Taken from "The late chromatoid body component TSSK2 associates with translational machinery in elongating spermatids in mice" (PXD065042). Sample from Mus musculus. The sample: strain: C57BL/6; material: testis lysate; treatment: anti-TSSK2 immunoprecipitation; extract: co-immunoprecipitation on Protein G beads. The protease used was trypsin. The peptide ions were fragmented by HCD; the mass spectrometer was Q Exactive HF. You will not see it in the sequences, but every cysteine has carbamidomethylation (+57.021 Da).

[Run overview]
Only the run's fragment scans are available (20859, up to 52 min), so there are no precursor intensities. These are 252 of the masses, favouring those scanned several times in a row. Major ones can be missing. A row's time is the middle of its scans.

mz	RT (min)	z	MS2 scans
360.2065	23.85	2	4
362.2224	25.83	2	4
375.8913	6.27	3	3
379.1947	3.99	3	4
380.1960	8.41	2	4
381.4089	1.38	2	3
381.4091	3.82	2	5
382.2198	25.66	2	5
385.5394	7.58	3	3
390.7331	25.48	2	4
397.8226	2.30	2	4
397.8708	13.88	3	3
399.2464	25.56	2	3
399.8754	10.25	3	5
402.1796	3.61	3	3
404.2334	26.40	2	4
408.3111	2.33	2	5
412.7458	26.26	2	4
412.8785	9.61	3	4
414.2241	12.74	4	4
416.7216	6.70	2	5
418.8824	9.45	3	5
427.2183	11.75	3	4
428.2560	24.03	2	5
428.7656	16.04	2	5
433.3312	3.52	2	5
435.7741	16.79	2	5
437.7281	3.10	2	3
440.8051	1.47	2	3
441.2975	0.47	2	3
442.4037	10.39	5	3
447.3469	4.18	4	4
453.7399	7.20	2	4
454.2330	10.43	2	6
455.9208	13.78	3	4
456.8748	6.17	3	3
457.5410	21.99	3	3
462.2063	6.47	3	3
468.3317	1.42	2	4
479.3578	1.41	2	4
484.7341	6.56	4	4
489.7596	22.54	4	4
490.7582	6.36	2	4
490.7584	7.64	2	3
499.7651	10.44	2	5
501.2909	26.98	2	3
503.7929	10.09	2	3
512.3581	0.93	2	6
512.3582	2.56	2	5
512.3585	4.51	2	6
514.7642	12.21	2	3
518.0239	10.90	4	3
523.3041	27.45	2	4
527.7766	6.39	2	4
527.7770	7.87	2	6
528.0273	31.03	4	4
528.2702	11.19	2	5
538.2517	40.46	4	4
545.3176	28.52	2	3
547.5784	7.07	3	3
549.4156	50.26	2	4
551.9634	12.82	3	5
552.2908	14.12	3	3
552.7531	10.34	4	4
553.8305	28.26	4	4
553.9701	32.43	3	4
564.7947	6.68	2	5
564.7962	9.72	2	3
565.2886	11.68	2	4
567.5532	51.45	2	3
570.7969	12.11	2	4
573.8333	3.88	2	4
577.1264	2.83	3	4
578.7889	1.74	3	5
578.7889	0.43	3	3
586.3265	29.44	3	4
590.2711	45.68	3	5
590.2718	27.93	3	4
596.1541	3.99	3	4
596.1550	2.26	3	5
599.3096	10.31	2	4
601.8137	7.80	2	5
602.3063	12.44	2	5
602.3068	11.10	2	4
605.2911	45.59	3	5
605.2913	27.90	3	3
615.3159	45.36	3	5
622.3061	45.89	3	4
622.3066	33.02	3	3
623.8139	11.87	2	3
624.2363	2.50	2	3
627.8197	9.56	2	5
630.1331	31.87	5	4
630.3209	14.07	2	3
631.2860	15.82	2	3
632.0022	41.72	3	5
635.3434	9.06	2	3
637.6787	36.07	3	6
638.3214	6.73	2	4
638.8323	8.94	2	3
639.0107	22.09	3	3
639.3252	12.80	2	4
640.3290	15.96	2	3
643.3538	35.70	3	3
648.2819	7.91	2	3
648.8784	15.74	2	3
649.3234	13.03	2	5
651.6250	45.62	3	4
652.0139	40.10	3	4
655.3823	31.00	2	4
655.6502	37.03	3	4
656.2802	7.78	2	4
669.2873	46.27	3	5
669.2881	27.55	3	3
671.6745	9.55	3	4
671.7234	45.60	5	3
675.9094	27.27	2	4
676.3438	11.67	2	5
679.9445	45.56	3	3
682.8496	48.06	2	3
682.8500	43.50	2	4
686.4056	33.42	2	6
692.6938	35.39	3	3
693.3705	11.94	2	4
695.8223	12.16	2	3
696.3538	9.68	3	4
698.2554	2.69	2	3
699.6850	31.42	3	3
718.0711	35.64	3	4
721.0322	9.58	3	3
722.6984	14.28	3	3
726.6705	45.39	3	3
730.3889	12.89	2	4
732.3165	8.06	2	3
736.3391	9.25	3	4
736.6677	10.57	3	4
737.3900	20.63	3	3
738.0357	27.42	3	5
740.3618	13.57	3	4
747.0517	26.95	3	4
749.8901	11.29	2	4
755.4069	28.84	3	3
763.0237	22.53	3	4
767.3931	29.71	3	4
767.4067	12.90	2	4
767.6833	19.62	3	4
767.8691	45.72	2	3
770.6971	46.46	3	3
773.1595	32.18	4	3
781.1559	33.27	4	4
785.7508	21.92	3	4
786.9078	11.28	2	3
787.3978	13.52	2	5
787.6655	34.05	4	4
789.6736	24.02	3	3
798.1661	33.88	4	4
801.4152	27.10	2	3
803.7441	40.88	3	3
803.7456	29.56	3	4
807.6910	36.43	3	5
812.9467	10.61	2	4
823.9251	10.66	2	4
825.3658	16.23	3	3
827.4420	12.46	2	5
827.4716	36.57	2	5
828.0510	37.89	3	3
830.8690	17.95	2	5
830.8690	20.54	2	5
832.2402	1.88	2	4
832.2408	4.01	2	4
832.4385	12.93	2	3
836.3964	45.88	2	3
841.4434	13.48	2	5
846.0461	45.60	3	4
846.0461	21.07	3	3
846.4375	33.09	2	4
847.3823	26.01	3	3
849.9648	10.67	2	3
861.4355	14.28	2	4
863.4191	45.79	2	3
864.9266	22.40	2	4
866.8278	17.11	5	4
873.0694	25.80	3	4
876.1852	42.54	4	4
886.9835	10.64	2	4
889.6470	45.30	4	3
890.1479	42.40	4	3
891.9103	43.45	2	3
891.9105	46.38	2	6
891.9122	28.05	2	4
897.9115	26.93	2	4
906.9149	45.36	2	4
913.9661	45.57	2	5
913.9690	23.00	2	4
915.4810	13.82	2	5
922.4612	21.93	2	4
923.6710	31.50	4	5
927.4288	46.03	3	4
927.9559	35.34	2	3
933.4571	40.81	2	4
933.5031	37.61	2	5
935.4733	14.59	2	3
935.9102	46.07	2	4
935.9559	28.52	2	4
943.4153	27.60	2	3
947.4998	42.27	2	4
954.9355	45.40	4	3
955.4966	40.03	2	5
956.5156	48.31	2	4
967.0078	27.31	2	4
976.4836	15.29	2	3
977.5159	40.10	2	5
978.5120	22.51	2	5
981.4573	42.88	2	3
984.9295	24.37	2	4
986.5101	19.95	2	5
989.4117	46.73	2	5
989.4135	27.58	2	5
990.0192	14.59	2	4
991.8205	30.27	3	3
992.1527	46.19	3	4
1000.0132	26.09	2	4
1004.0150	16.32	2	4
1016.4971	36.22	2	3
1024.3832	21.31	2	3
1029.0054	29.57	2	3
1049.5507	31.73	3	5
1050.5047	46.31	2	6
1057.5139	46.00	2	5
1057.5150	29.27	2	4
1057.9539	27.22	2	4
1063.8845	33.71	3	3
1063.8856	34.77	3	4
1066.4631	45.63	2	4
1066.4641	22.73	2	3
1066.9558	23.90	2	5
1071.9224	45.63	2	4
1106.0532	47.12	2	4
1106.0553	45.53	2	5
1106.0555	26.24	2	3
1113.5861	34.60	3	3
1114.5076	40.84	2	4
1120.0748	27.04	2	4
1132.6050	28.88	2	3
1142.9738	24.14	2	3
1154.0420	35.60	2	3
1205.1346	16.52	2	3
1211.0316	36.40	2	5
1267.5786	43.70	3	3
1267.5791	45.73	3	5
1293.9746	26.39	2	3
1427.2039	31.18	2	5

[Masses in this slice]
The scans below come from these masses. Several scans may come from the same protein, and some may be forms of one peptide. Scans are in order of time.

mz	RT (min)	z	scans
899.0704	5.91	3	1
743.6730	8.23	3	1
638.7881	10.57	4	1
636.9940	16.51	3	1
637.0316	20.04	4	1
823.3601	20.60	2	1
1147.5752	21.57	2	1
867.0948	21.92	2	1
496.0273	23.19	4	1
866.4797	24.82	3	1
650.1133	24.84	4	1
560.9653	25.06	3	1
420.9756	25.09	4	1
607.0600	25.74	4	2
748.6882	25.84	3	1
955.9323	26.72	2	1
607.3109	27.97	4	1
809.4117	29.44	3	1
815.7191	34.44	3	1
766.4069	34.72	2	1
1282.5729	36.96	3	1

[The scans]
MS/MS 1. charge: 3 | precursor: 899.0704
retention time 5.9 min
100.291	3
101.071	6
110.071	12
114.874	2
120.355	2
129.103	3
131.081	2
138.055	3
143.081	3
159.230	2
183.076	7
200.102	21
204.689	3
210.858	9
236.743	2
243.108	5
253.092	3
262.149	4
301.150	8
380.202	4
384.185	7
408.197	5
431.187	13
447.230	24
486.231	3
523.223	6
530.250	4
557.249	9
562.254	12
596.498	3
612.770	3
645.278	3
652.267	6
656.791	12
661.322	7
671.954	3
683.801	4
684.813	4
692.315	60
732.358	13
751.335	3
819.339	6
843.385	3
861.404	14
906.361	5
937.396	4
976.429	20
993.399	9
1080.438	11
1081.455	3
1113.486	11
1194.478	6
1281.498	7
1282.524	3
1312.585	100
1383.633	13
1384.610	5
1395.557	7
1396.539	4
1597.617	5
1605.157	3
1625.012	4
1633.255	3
Ion assignments: -
Peptide: no reliable match

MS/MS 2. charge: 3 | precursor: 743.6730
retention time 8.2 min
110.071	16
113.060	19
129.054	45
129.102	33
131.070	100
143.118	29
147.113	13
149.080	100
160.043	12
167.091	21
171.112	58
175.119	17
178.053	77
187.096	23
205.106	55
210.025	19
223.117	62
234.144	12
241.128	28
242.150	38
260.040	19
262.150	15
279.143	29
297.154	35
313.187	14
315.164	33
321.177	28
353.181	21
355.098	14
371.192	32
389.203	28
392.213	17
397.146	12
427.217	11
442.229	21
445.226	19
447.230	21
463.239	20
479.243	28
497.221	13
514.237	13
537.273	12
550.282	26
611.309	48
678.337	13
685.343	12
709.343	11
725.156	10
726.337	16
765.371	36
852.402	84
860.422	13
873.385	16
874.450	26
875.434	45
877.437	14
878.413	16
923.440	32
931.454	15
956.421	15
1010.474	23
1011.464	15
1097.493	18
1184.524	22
Ion assignments:
| m/z | ion |
|---|---|
| 147.113 | y1 |
| 234.144 | y2 |
| 321.177 | y3 |
| 392.213 | y4 |
| 479.243 | y5 |
| 550.282 | y6 |
| 678.337 | y7 |
| 765.371 | y8 |
| 852.402 | y9 |
| 923.440 | y10 |
| 1010.474 | y11 |
| 1184.524 | y13 |
| 171.112 | b2 |
| 242.150 | b3 |
| 313.187 | b4 |
| 442.229 | b5 |
| 873.385 | b9 |
| 129.102 | y1-H2O |
| 497.221 | y11-NH3^2+ |
| 726.337 | b8-H2O |
| 956.421 | b10-H2O |
| 143.118 | a2 |
Peptide: VAAAESSQETASSSASSQASASSK (99%)

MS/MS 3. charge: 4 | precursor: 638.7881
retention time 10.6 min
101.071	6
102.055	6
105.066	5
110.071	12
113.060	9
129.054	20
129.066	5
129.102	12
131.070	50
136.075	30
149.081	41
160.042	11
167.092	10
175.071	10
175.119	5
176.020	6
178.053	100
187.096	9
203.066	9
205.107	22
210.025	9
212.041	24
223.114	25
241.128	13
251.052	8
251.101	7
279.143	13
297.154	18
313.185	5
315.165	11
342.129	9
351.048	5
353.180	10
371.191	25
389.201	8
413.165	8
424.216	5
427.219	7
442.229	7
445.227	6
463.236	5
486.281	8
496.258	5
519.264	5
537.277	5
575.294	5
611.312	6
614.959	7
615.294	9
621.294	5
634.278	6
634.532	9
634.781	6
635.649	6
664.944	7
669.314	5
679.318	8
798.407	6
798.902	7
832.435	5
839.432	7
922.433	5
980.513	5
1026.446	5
Ion assignments:
| m/z | ion |
|---|---|
| 175.119 | y1 |
| 679.318 | y6 |
| 342.129 | b3-NH3 |
| 413.165 | b4-NH3 |
| 101.071 | a1 |
| 634.278 | p-H2O^4+ |
| 634.532 | p-NH3^4+ |
| 102.055 | Imm-E |
| 110.071 | Imm-H |
| 634.781 | p-NH3^4+ iso1 |
Peptide: QTEALQNQAQHQEDDHSQMGTR (60%)

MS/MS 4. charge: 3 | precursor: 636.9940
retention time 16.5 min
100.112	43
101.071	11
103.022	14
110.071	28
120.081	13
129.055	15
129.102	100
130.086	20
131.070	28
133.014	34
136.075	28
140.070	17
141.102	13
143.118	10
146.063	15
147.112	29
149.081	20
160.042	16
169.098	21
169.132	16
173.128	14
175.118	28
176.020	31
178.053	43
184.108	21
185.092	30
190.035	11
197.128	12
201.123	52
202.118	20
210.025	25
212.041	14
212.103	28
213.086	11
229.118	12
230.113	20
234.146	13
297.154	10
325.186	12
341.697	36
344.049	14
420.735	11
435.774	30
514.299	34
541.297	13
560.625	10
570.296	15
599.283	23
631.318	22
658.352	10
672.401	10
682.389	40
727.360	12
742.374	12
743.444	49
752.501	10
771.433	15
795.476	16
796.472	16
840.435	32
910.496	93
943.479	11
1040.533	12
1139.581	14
Ion assignments:
| m/z | ion |
|---|---|
| 147.112 | y1 |
| 234.146 | y2 |
| 599.283 | y5 |
| 420.735 | y7^2+ |
| 1139.581 | y10 |
| 570.296 | y10^2+ |
| 742.374 | y13^2+ |
| 840.435 | y15^2+ |
| 560.625 | y15^3+ |
| 230.113 | b2 |
| 129.102 | y1-H2O |
| 130.086 | y1-NH3 |
| 212.103 | b2-H2O |
| 213.086 | b2-NH3 |
| 101.071 | a1 |
| 202.118 | a2 |
| 631.318 | p-NH3^3+ |
| 541.297 | int(PVKSE) |
| 120.081 | Imm-F |
Peptide: QTPVKSEPSDIKFSMSK (90%)

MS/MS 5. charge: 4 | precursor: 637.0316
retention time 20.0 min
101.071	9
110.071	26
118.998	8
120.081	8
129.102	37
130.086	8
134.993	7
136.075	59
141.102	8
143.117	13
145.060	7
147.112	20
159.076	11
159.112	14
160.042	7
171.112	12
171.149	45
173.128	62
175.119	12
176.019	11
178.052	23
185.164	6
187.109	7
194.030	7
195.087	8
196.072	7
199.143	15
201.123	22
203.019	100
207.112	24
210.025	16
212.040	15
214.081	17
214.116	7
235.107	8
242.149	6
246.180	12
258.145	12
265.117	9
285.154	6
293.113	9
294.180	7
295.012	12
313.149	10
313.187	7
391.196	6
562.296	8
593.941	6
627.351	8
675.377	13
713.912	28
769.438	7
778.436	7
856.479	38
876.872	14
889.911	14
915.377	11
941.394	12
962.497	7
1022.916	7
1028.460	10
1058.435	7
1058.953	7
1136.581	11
Ion assignments:
| m/z | ion |
|---|---|
| 147.112 | y1 |
| 876.872 | y13^2+ |
| 941.394 | y14^2+ |
| 1022.916 | y15^2+ |
| 1058.435 | y16^2+ |
| 145.060 | b2 |
| 129.102 | y1-H2O |
| 130.086 | y1-NH3 |
| 214.081 | b3-H2O |
| 313.149 | b4-H2O |
| 101.071 | Imm-Q |
| 110.071 | Imm-H |
| 120.081 | Imm-F |
| 136.075 | Imm-Y |
Peptide: GSSVVAYEGQSWHDYCFHCKK (90%)

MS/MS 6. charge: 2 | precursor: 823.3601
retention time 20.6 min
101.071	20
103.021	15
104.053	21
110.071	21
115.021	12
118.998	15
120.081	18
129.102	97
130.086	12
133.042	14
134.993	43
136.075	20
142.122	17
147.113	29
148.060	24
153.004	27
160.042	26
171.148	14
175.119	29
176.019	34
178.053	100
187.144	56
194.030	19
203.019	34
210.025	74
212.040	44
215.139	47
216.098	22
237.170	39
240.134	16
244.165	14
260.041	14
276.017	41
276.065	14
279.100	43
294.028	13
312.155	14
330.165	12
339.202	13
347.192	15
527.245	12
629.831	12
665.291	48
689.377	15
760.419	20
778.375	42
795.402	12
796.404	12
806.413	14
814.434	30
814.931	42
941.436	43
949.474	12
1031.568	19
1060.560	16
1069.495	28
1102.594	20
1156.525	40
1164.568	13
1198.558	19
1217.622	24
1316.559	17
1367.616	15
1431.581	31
Ion assignments:
| m/z | ion |
|---|---|
| 148.060 | y1 |
| 279.100 | y2 |
| 665.291 | y5 |
| 778.375 | y6 |
| 941.436 | y7 |
| 1069.495 | y8 |
| 1156.525 | y9 |
| 1316.559 | y10 |
| 1431.581 | y11 |
| 215.139 | b2 |
| 330.165 | b3 |
| 1367.616 | b11 |
| 312.155 | b3-H2O |
| 187.144 | a2 |
| 101.071 | Imm-Q |
| 104.053 | Imm-M |
| 133.042 | Imm-C(cam) |
| 136.075 | Imm-Y |
Peptide: ITDCSQYLRTEME (99%)

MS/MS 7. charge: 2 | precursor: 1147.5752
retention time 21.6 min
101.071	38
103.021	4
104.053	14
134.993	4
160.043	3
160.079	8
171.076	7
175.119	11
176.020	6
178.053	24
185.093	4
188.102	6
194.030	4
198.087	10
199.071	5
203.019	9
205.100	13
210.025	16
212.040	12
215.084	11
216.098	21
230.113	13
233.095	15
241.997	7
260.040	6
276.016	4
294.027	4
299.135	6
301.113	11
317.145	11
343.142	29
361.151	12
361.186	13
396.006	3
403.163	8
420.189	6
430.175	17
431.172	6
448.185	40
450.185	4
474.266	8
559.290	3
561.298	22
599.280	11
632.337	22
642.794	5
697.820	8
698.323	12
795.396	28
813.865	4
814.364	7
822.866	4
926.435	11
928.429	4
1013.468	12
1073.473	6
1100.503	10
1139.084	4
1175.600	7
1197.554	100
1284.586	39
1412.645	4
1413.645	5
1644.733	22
Ion assignments:
| m/z | ion |
|---|---|
| 175.119 | y1 |
| 559.290 | y5 |
| 1175.600 | y10 |
| 1139.084 | p-NH3^2+ |
| 101.071 | Imm-Q |
Peptide: EAIVNSCVFVHQTLHQANAR (60%)

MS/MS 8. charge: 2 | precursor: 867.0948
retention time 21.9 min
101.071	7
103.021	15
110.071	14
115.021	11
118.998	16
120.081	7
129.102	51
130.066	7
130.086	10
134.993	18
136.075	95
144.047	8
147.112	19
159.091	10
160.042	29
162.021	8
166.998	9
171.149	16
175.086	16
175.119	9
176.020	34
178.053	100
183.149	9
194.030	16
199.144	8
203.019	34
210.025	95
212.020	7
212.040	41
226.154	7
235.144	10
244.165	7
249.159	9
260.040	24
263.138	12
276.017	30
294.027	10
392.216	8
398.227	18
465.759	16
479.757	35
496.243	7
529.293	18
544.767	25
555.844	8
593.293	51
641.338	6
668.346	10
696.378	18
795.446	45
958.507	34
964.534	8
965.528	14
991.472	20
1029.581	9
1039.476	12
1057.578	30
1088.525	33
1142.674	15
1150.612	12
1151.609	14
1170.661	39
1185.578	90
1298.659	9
Ion assignments: -
Peptide: unknown

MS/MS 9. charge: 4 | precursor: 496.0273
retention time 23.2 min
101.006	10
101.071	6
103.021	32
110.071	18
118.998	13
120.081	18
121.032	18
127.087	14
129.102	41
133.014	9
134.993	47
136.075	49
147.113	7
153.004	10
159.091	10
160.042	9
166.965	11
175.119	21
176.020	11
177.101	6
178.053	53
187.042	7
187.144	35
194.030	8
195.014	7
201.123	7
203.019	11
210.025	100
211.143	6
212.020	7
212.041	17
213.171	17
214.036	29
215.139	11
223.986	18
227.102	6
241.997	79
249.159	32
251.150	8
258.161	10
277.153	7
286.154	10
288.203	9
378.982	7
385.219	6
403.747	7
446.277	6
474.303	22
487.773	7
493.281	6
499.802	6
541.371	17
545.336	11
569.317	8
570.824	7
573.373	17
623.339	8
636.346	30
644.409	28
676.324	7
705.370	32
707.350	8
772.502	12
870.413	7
Ion assignments:
| m/z | ion |
|---|---|
| 175.119 | y1 |
| 474.303 | y4 |
| 573.373 | y5 |
| 644.409 | y6 |
| 772.502 | y7 |
| 499.802 | y9^2+ |
| 623.339 | y16^3+ |
| 277.153 | b2 |
| 249.159 | a2 |
| 110.071 | Imm-H |
| 136.075 | Imm-Y |
Peptide: IYLDHLNNPEKAVSIVR (99%)

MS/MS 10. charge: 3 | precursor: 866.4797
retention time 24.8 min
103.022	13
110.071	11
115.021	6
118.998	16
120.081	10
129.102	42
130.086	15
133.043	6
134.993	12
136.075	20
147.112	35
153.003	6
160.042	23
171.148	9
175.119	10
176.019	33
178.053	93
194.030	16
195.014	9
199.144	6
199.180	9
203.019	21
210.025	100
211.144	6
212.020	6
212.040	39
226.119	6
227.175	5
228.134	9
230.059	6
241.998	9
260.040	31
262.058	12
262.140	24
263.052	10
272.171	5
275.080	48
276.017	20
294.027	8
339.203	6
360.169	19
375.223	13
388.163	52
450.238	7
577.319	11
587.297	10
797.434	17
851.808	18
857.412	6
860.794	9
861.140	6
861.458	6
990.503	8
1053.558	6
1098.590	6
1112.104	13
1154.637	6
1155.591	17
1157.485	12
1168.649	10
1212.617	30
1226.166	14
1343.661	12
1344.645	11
Ion assignments:
| m/z | ion |
|---|---|
| 147.112 | y1 |
| 262.140 | y2 |
| 375.223 | y3 |
| 990.503 | y10 |
| 1112.104 | b22^2+ |
| 1168.649 | b23^2+ |
| 1226.166 | b24^2+ |
| 129.102 | y1-H2O |
| 130.086 | y1-NH3 |
| 1053.558 | b21-H2O^2+ |
Peptide: TPATQAIRVEAISLRPSSSASVLDK (60%)
Probable co-eluting peptide: CNIMGPGGFPIHTAMK (2+), giving b2 275.080, b3 388.163, y4 450.238, y5 587.297, y7 797.434, y11 1155.591, y12 1212.617, y13 1343.661

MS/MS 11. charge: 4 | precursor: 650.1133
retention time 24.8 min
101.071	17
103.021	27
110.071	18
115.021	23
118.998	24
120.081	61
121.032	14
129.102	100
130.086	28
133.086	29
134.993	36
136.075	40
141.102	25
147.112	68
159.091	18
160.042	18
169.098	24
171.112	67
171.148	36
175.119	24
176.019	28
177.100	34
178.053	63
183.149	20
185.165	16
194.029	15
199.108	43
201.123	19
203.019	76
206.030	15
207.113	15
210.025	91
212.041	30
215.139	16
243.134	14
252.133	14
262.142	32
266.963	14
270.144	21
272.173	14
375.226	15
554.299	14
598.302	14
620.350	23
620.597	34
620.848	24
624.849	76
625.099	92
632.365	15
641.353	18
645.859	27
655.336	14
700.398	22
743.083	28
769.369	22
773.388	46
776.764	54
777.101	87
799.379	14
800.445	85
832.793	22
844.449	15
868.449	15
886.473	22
Ion assignments:
| m/z | ion |
|---|---|
| 147.112 | y1 |
| 262.142 | y2 |
| 375.226 | y3 |
| 632.365 | y6 |
| 700.398 | y20^3+ |
| 743.083 | y21^3+ |
| 776.764 | y22^3+ |
| 800.445 | y23^3+ |
| 832.793 | y24^3+ |
| 624.849 | y24^4+ |
| 199.108 | b2 |
| 270.144 | b3 |
| 129.102 | y1-H2O |
| 130.086 | y1-NH3 |
| 252.133 | b3-H2O |
| 171.112 | a2 |
| 645.859 | p-NH3^4+ |
| 101.071 | Imm-Q |
| 625.099 | y24^4+ iso1 |
| 777.101 | y22^3+ iso1 |
Peptide: TPATQAIRVEAISLRPSSSASVLDK (90%)

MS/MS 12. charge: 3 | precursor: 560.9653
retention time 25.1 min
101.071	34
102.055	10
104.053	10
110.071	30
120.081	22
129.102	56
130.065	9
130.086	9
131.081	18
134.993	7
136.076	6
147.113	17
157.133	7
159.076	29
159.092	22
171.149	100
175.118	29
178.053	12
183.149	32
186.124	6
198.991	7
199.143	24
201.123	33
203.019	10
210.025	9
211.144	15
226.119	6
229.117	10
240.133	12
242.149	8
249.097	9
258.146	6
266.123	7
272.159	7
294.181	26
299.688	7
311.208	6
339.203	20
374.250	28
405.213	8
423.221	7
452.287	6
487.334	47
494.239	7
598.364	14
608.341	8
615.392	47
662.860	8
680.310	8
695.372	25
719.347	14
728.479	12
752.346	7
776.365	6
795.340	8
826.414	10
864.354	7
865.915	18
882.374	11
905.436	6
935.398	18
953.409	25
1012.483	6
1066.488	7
Ion assignments:
| m/z | ion |
|---|---|
| 175.118 | y1 |
| 374.250 | y3 |
| 487.334 | y4 |
| 615.392 | y5 |
| 728.479 | y6 |
| 662.860 | y11^2+ |
| 229.117 | b2 |
| 494.239 | b4 |
| 680.310 | b5 |
| 795.340 | b6 |
| 882.374 | b7 |
| 953.409 | b8 |
| 1066.488 | b9 |
| 598.364 | y5-NH3 |
| 299.688 | y5-NH3^2+ |
| 864.354 | b7-H2O |
| 935.398 | b8-H2O |
| 201.123 | a2 |
| 272.159 | int(SAL) |
| 101.071 | Imm-Q |
| 110.071 | Imm-H |
| 159.092 | Imm-W |
Peptide: DLQHWDSALQLAKR (99%)

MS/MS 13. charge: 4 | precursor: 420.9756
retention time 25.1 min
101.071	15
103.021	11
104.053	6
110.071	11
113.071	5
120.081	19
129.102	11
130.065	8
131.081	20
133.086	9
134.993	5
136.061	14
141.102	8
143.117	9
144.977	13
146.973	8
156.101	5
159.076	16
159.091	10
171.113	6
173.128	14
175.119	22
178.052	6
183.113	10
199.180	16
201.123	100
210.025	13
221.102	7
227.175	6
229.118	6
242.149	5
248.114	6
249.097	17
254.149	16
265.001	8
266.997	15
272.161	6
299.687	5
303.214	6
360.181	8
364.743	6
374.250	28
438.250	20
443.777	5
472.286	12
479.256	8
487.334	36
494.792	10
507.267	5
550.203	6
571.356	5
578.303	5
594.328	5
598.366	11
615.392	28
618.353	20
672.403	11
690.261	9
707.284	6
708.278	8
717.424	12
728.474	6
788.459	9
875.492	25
Same neutral mass as scan 12, at another charge and at about the same time. The peaks in common include that scan's b2, y1, y3, y4, y5 and y6.
Ion assignments:
| m/z | ion |
|---|---|
| 175.119 | y1 |
| 303.214 | y2 |
| 374.250 | y3 |
| 487.334 | y4 |
| 615.392 | y5 |
| 728.474 | y6 |
| 364.743 | y6^2+ |
| 443.777 | y8^2+ |
| 594.328 | y10^2+ |
| 229.118 | b2 |
| 598.366 | y5-NH3 |
| 299.687 | y5-NH3^2+ |
| 201.123 | a2 |
| 101.071 | Imm-Q |
| 110.071 | Imm-H |
| 159.091 | Imm-W |
Peptide: DLQHWDSALQLAKR (99%)
Probable co-eluting peptide: VATVSLPR (2+), giving b2 171.113, b3 272.161, y4 472.286, y5 571.356, y6 672.403

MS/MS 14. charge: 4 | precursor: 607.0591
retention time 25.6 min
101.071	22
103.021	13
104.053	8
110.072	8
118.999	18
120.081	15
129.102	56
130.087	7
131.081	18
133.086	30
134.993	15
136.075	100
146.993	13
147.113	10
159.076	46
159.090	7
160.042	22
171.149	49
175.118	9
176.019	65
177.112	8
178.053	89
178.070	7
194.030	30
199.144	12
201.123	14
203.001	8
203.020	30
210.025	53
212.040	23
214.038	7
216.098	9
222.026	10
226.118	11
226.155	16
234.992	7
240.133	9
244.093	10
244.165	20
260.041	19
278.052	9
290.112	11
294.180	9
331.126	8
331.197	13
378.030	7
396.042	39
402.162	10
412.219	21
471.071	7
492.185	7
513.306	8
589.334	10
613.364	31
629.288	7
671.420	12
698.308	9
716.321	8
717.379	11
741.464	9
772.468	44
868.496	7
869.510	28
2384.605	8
Ion assignments:
| m/z | ion |
|---|---|
| 147.113 | y1 |
| 244.165 | y2 |
| 331.197 | y3 |
| 613.364 | y6 |
| 741.464 | y7 |
| 159.076 | b2 |
| 402.162 | b4 |
| 629.288 | b6 |
| 716.321 | b7 |
| 129.102 | y1-H2O |
| 130.087 | y1-NH3 |
| 226.155 | y2-H2O |
| 698.308 | b7-H2O |
| 131.081 | a2 |
| 331.126 | int(SQD) |
| 101.071 | Imm-Q |
| 120.081 | Imm-F |
| 136.075 | Imm-Y |
| 159.090 | Imm-W |
Peptide: ASQDINSYLTWFQ[+0.9840]QKPGKSPK with an M+1 precursor (65%); else ASQDINSYLTWFQQKPGKSPK with an M+2 precursor (15%); else ASQDINSYLTWFQQ[+0.9840]KPGKSPK with an M+1 precursor (5%)
Deamidation and a 13C precursor both add about 1 Da.

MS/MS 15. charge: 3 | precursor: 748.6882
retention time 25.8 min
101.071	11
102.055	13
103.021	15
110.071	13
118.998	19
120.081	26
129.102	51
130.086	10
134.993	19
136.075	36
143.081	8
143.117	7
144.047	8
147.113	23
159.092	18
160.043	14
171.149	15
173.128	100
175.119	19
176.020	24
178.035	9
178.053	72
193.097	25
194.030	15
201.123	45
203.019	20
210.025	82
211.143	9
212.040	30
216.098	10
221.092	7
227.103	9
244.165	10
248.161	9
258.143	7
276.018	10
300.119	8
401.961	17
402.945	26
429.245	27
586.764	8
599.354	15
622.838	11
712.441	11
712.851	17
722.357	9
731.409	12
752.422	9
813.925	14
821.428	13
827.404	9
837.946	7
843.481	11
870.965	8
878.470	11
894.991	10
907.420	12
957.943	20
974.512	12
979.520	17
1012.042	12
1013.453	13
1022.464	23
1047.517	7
Ion assignments:
| m/z | ion |
|---|---|
| 175.119 | y1 |
| 731.409 | y6 |
| 878.470 | y7 |
| 979.520 | y8 |
| 622.838 | y10^2+ |
| 827.404 | y13^2+ |
| 907.420 | y14^2+ |
| 957.943 | y15^2+ |
| 1022.464 | y16^2+ |
| 201.123 | b2 |
| 1013.453 | y16-H2O^2+ |
| 173.128 | a2 |
| 102.055 | Imm-E |
| 110.071 | Imm-H |
| 120.081 | Imm-F |
| 136.075 | Imm-Y |
Peptide: SLETCMYDHKTFSEILNR (99%)

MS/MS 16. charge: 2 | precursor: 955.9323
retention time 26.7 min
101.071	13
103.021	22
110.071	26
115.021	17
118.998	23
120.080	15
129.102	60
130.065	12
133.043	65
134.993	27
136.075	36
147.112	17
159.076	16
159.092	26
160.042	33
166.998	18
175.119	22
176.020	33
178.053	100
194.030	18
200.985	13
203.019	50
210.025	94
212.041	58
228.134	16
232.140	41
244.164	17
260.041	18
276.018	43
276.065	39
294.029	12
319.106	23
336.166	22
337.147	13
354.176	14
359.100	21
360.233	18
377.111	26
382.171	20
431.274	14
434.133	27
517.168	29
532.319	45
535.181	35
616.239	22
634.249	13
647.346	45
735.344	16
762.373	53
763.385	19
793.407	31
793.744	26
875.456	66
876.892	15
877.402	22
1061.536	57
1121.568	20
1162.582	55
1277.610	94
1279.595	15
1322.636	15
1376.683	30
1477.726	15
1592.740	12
Ion assignments:
| m/z | ion |
|---|---|
| 175.119 | y1 |
| 232.140 | y2 |
| 360.233 | y3 |
| 431.274 | y4 |
| 532.319 | y5 |
| 647.346 | y6 |
| 762.373 | y7 |
| 875.456 | y8 |
| 1061.536 | y9 |
| 1162.582 | y10 |
| 1277.610 | y11 |
| 1376.683 | y12 |
| 1477.726 | y13 |
| 1592.740 | y14 |
| 876.892 | y15^2+ |
| 159.076 | b2 |
| 319.106 | b3 |
| 434.133 | b4 |
| 535.181 | b5 |
| 634.249 | b6 |
| 517.168 | b5-H2O |
| 616.239 | b6-H2O |
| 359.100 | int(CDT-H2O) |
| 377.111 | int(CDT) |
| 133.043 | Imm-C(cam) |
| 159.092 | Imm-W |
| 877.402 | y15^2+ iso1 |
Peptide: SACDTVDTWLDDTAKGR (99%)

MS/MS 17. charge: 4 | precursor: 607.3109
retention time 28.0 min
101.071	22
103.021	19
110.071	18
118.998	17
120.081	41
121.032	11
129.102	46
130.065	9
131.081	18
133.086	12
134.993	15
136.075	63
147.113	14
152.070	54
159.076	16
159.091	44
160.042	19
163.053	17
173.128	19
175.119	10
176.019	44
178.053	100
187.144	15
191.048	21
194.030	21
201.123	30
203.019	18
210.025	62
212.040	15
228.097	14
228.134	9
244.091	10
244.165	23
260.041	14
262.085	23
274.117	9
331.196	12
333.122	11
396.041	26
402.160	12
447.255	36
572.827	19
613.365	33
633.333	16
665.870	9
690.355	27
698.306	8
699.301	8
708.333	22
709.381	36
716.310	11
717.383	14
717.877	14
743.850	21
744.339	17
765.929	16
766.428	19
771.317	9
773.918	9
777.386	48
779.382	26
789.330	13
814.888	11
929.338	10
Ion assignments:
| m/z | ion |
|---|---|
| 147.113 | y1 |
| 244.165 | y2 |
| 331.196 | y3 |
| 613.365 | y6 |
| 572.827 | y10^2+ |
| 665.870 | y11^2+ |
| 159.076 | b2 |
| 402.160 | b4 |
| 129.102 | y1-H2O |
| 699.301 | b7-H2O |
| 131.081 | a2 |
| 101.071 | Imm-Q |
| 120.081 | Imm-F |
| 136.075 | Imm-Y |
| 159.091 | Imm-W |
Peptide: ASQDIN[+0.9840]SYLTWFQQKPGKSPK with an M+2 precursor (65%); else ASQDINSYLTWFQQKPGKSPK with an M+3 precursor (15%)
Deamidation and a 13C precursor both add about 1 Da.

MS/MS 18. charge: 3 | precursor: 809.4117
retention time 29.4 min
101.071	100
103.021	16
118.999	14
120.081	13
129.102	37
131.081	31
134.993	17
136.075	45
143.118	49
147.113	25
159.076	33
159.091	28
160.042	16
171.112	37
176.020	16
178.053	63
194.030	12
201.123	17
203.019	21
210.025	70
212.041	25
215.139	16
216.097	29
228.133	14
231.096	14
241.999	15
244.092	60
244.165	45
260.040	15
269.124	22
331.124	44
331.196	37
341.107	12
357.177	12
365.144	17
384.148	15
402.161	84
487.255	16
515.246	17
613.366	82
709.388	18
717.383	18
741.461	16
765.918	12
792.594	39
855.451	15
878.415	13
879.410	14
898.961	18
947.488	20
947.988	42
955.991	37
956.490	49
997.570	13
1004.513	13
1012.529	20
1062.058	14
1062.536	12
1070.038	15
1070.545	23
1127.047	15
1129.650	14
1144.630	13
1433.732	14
Ion assignments:
| m/z | ion |
|---|---|
| 147.113 | y1 |
| 244.165 | y2 |
| 331.196 | y3 |
| 613.366 | y6 |
| 741.461 | y7 |
| 997.570 | y9 |
| 159.076 | b2 |
| 402.161 | b4 |
| 515.246 | b5 |
| 129.102 | y1-H2O |
| 269.124 | b3-H2O |
| 384.148 | b4-H2O |
| 131.081 | a2 |
| 331.124 | int(SQD) |
| 357.177 | int(QDI) |
| 101.071 | Imm-Q |
| 120.081 | Imm-F |
| 136.075 | Imm-Y |
| 159.091 | Imm-W |
Peptide: ASQDIN[+0.9840]SYLTWFQQKPGKSPK with an M+2 precursor (85%)

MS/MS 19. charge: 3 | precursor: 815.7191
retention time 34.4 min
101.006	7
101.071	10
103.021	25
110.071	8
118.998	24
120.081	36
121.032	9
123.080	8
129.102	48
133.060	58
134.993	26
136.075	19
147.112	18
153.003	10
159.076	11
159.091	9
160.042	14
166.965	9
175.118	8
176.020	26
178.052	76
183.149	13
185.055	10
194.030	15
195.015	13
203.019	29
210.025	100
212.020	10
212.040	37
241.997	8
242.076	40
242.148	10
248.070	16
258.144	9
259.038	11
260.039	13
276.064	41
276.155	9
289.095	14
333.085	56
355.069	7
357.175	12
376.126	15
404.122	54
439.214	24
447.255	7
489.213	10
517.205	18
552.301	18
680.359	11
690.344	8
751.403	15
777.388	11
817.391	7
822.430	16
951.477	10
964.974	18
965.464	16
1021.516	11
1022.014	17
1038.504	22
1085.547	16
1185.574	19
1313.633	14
Ion assignments:
| m/z | ion |
|---|---|
| 147.112 | y1 |
| 276.155 | y2 |
| 439.214 | y3 |
| 552.301 | y4 |
| 680.359 | y5 |
| 751.403 | y6 |
| 822.430 | y7 |
| 951.477 | y8 |
| 1038.504 | y9 |
| 1185.574 | y10 |
| 1313.633 | y11 |
| 964.974 | y16^2+ |
| 1021.516 | y17^2+ |
| 1085.547 | y19^2+ |
| 276.064 | b2 |
| 333.085 | b3 |
| 404.122 | b4 |
| 517.205 | b5 |
| 129.102 | y1-H2O |
| 258.144 | y2-H2O |
| 248.070 | a2 |
| 376.126 | a4 |
| 489.213 | a5 |
| 242.148 | int(GAI) |
| 289.095 | int(CGA) |
| 357.175 | int(LEN) |
| 101.071 | Imm-Q |
| 120.081 | Imm-F |
| 136.075 | Imm-Y |
| 1022.014 | y17^2+ iso1 |
Peptide: DCGAILENMKQFSEAAQLYEK (99%)

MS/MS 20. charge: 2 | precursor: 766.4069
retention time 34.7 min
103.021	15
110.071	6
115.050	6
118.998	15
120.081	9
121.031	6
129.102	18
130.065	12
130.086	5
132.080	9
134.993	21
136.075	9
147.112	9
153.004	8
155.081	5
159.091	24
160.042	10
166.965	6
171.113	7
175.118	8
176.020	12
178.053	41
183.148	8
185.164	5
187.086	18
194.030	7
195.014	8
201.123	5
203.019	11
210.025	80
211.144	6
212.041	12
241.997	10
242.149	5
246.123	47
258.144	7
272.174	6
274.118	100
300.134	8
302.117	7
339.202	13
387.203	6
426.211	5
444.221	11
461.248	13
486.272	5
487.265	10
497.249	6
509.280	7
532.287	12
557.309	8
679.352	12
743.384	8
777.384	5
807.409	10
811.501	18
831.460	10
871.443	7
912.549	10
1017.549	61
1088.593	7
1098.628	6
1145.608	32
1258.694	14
Ion assignments:
| m/z | ion |
|---|---|
| 147.112 | y1 |
| 461.248 | y3 |
| 532.287 | y4 |
| 679.352 | y5 |
| 807.409 | y6 |
| 1017.549 | y8 |
| 509.280 | y8^2+ |
| 1088.593 | y9 |
| 1145.608 | y10 |
| 1258.694 | y11 |
| 274.118 | b2 |
| 387.203 | b3 |
| 444.221 | b4 |
| 129.102 | y1-H2O |
| 130.086 | y1-NH3 |
| 258.144 | y2-NH3 |
| 426.211 | b4-H2O |
| 497.249 | b5-H2O |
| 246.123 | a2 |
| 171.113 | int(LG) |
| 183.148 | int(PI-CO) |
| 211.144 | int(PI) |
| 242.149 | int(IQ) |
| 339.202 | int(PIQ) |
| 486.272 | int(PIQF) |
| 557.309 | int(PIQFA) |
| 743.384 | int(PIQFAW) |
| 120.081 | Imm-F |
| 159.091 | Imm-W |
Peptide: SWLGAPIQFAWQK (99%)

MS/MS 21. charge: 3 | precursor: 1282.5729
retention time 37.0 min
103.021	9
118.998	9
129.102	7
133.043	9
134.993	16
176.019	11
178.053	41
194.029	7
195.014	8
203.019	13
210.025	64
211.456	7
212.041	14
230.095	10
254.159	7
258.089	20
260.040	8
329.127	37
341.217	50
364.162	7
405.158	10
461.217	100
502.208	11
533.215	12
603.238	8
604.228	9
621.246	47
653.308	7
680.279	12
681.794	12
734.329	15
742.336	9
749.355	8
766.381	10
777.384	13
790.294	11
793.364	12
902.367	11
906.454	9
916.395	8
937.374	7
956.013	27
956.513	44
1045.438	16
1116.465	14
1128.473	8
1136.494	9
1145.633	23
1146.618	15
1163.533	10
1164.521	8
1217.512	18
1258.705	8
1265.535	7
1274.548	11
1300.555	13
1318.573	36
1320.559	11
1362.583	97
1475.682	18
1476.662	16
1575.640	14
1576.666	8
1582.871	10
Ion assignments:
| m/z | ion |
|---|---|
| 364.162 | y3 |
| 461.217 | y4 |
| 621.246 | y5 |
| 734.329 | y6 |
| 1136.494 | y9 |
| 1265.535 | y10 |
| 1362.583 | y11 |
| 681.794 | y11^2+ |
| 1475.682 | y12 |
| 254.159 | b2 |
| 916.395 | b8 |
| 1045.438 | b9 |
| 1116.465 | b10 |
| 1217.512 | b11 |
| 1318.573 | b12 |
| 1575.640 | b14 |
| 129.102 | y1-H2O |
| 604.228 | y5-NH3 |
| 1300.555 | b12-H2O |
| 405.158 | int(CPF) |
| 502.208 | int(PCPF) |
| 533.215 | int(PFCQ) |
| 680.279 | int(PFCQF) |
| 742.336 | int(PECELL) |
| 790.294 | int(PCPFCQ) |
| 793.364 | int(PFCQFL) |
| 133.043 | Imm-C(cam) |
Peptide: RPDTSETEEATTPCPFCQFLLPECELLCPGCK with an M+3 precursor (90%)

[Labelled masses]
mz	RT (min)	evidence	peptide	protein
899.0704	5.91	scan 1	unknown	-
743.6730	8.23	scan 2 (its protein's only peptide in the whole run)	VAAAESSQETASSSASSQASASSK	Magea13 (rests on one peptide)
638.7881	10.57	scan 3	QTEALQNQAQHQEDDHSQMGTR (uncertain)	Pdxdc1, if the peptide is right
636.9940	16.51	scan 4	QTPVKSEPSDIKFSMSK	Wdr19
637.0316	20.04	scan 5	GSSVVAYEGQSWHDYCFHCKK	Fhl1
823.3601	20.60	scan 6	ITDCSQYLRTEME	Wdr19
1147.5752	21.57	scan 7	EAIVNSCVFVHQTLHQANAR (uncertain)	Dync1h1, if the peptide is right
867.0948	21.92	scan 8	unknown	-
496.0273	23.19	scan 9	IYLDHLNNPEKAVSIVR	Wdr19
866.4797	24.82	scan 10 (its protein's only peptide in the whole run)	TPATQAIRVEAISLRPSSSASVLDK (uncertain)	Mex3d, if the peptide is right (rests on one peptide)
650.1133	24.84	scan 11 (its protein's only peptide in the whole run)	TPATQAIRVEAISLRPSSSASVLDK	Mex3d (rests on one peptide)
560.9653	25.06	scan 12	DLQHWDSALQLAKR	Wdr19
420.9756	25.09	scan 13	DLQHWDSALQLAKR	Wdr19
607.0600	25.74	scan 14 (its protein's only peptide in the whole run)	ASQDINSYLTWFQ[+0.9840]QKPGKSPK with an M+1 precursor (uncertain)	Ig kappa chain V-V region T1 (P01637) (rests on one peptide)
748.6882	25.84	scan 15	SLETCMYDHKTFSEILNR	Dync1h1
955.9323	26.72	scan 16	SACDTVDTWLDDTAKGR	Dync1h1
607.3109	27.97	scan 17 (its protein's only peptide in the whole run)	ASQDIN[+0.9840]SYLTWFQQKPGKSPK with an M+2 precursor (uncertain)	Ig kappa chain V-V region T1 (P01637) (rests on one peptide)
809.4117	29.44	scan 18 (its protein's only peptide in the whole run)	ASQDIN[+0.9840]SYLTWFQQKPGKSPK with an M+2 precursor	Ig kappa chain V-V region T1 (P01637) (rests on one peptide)
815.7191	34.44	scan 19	DCGAILENMKQFSEAAQLYEK	Wdr19
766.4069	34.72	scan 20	SWLGAPIQFAWQK	Wdr19
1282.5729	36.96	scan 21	RPDTSETEEATTPCPFCQFLLPECELLCPGCK with an M+3 precursor	Wdr19

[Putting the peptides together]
- Scans 4, 6, 9, 12, 13, 19, 20 and 21: 7 peptides of WD repeat-containing protein 19 (Wdr19, Q3UGF1). These scans cover residues 11-23, 174-190, 755-768, 845-865, 930-946, 1240-1271 and 1329-1341 of its 1341 residues.
- Scans 15 and 16: 2 peptides of Cytoplasmic dynein 1 heavy chain 1 (Dync1h1, Q9JHU4). These scans cover residues 861-878 and 4212-4228 of its 4644 residues. Scan 7 may belong here too.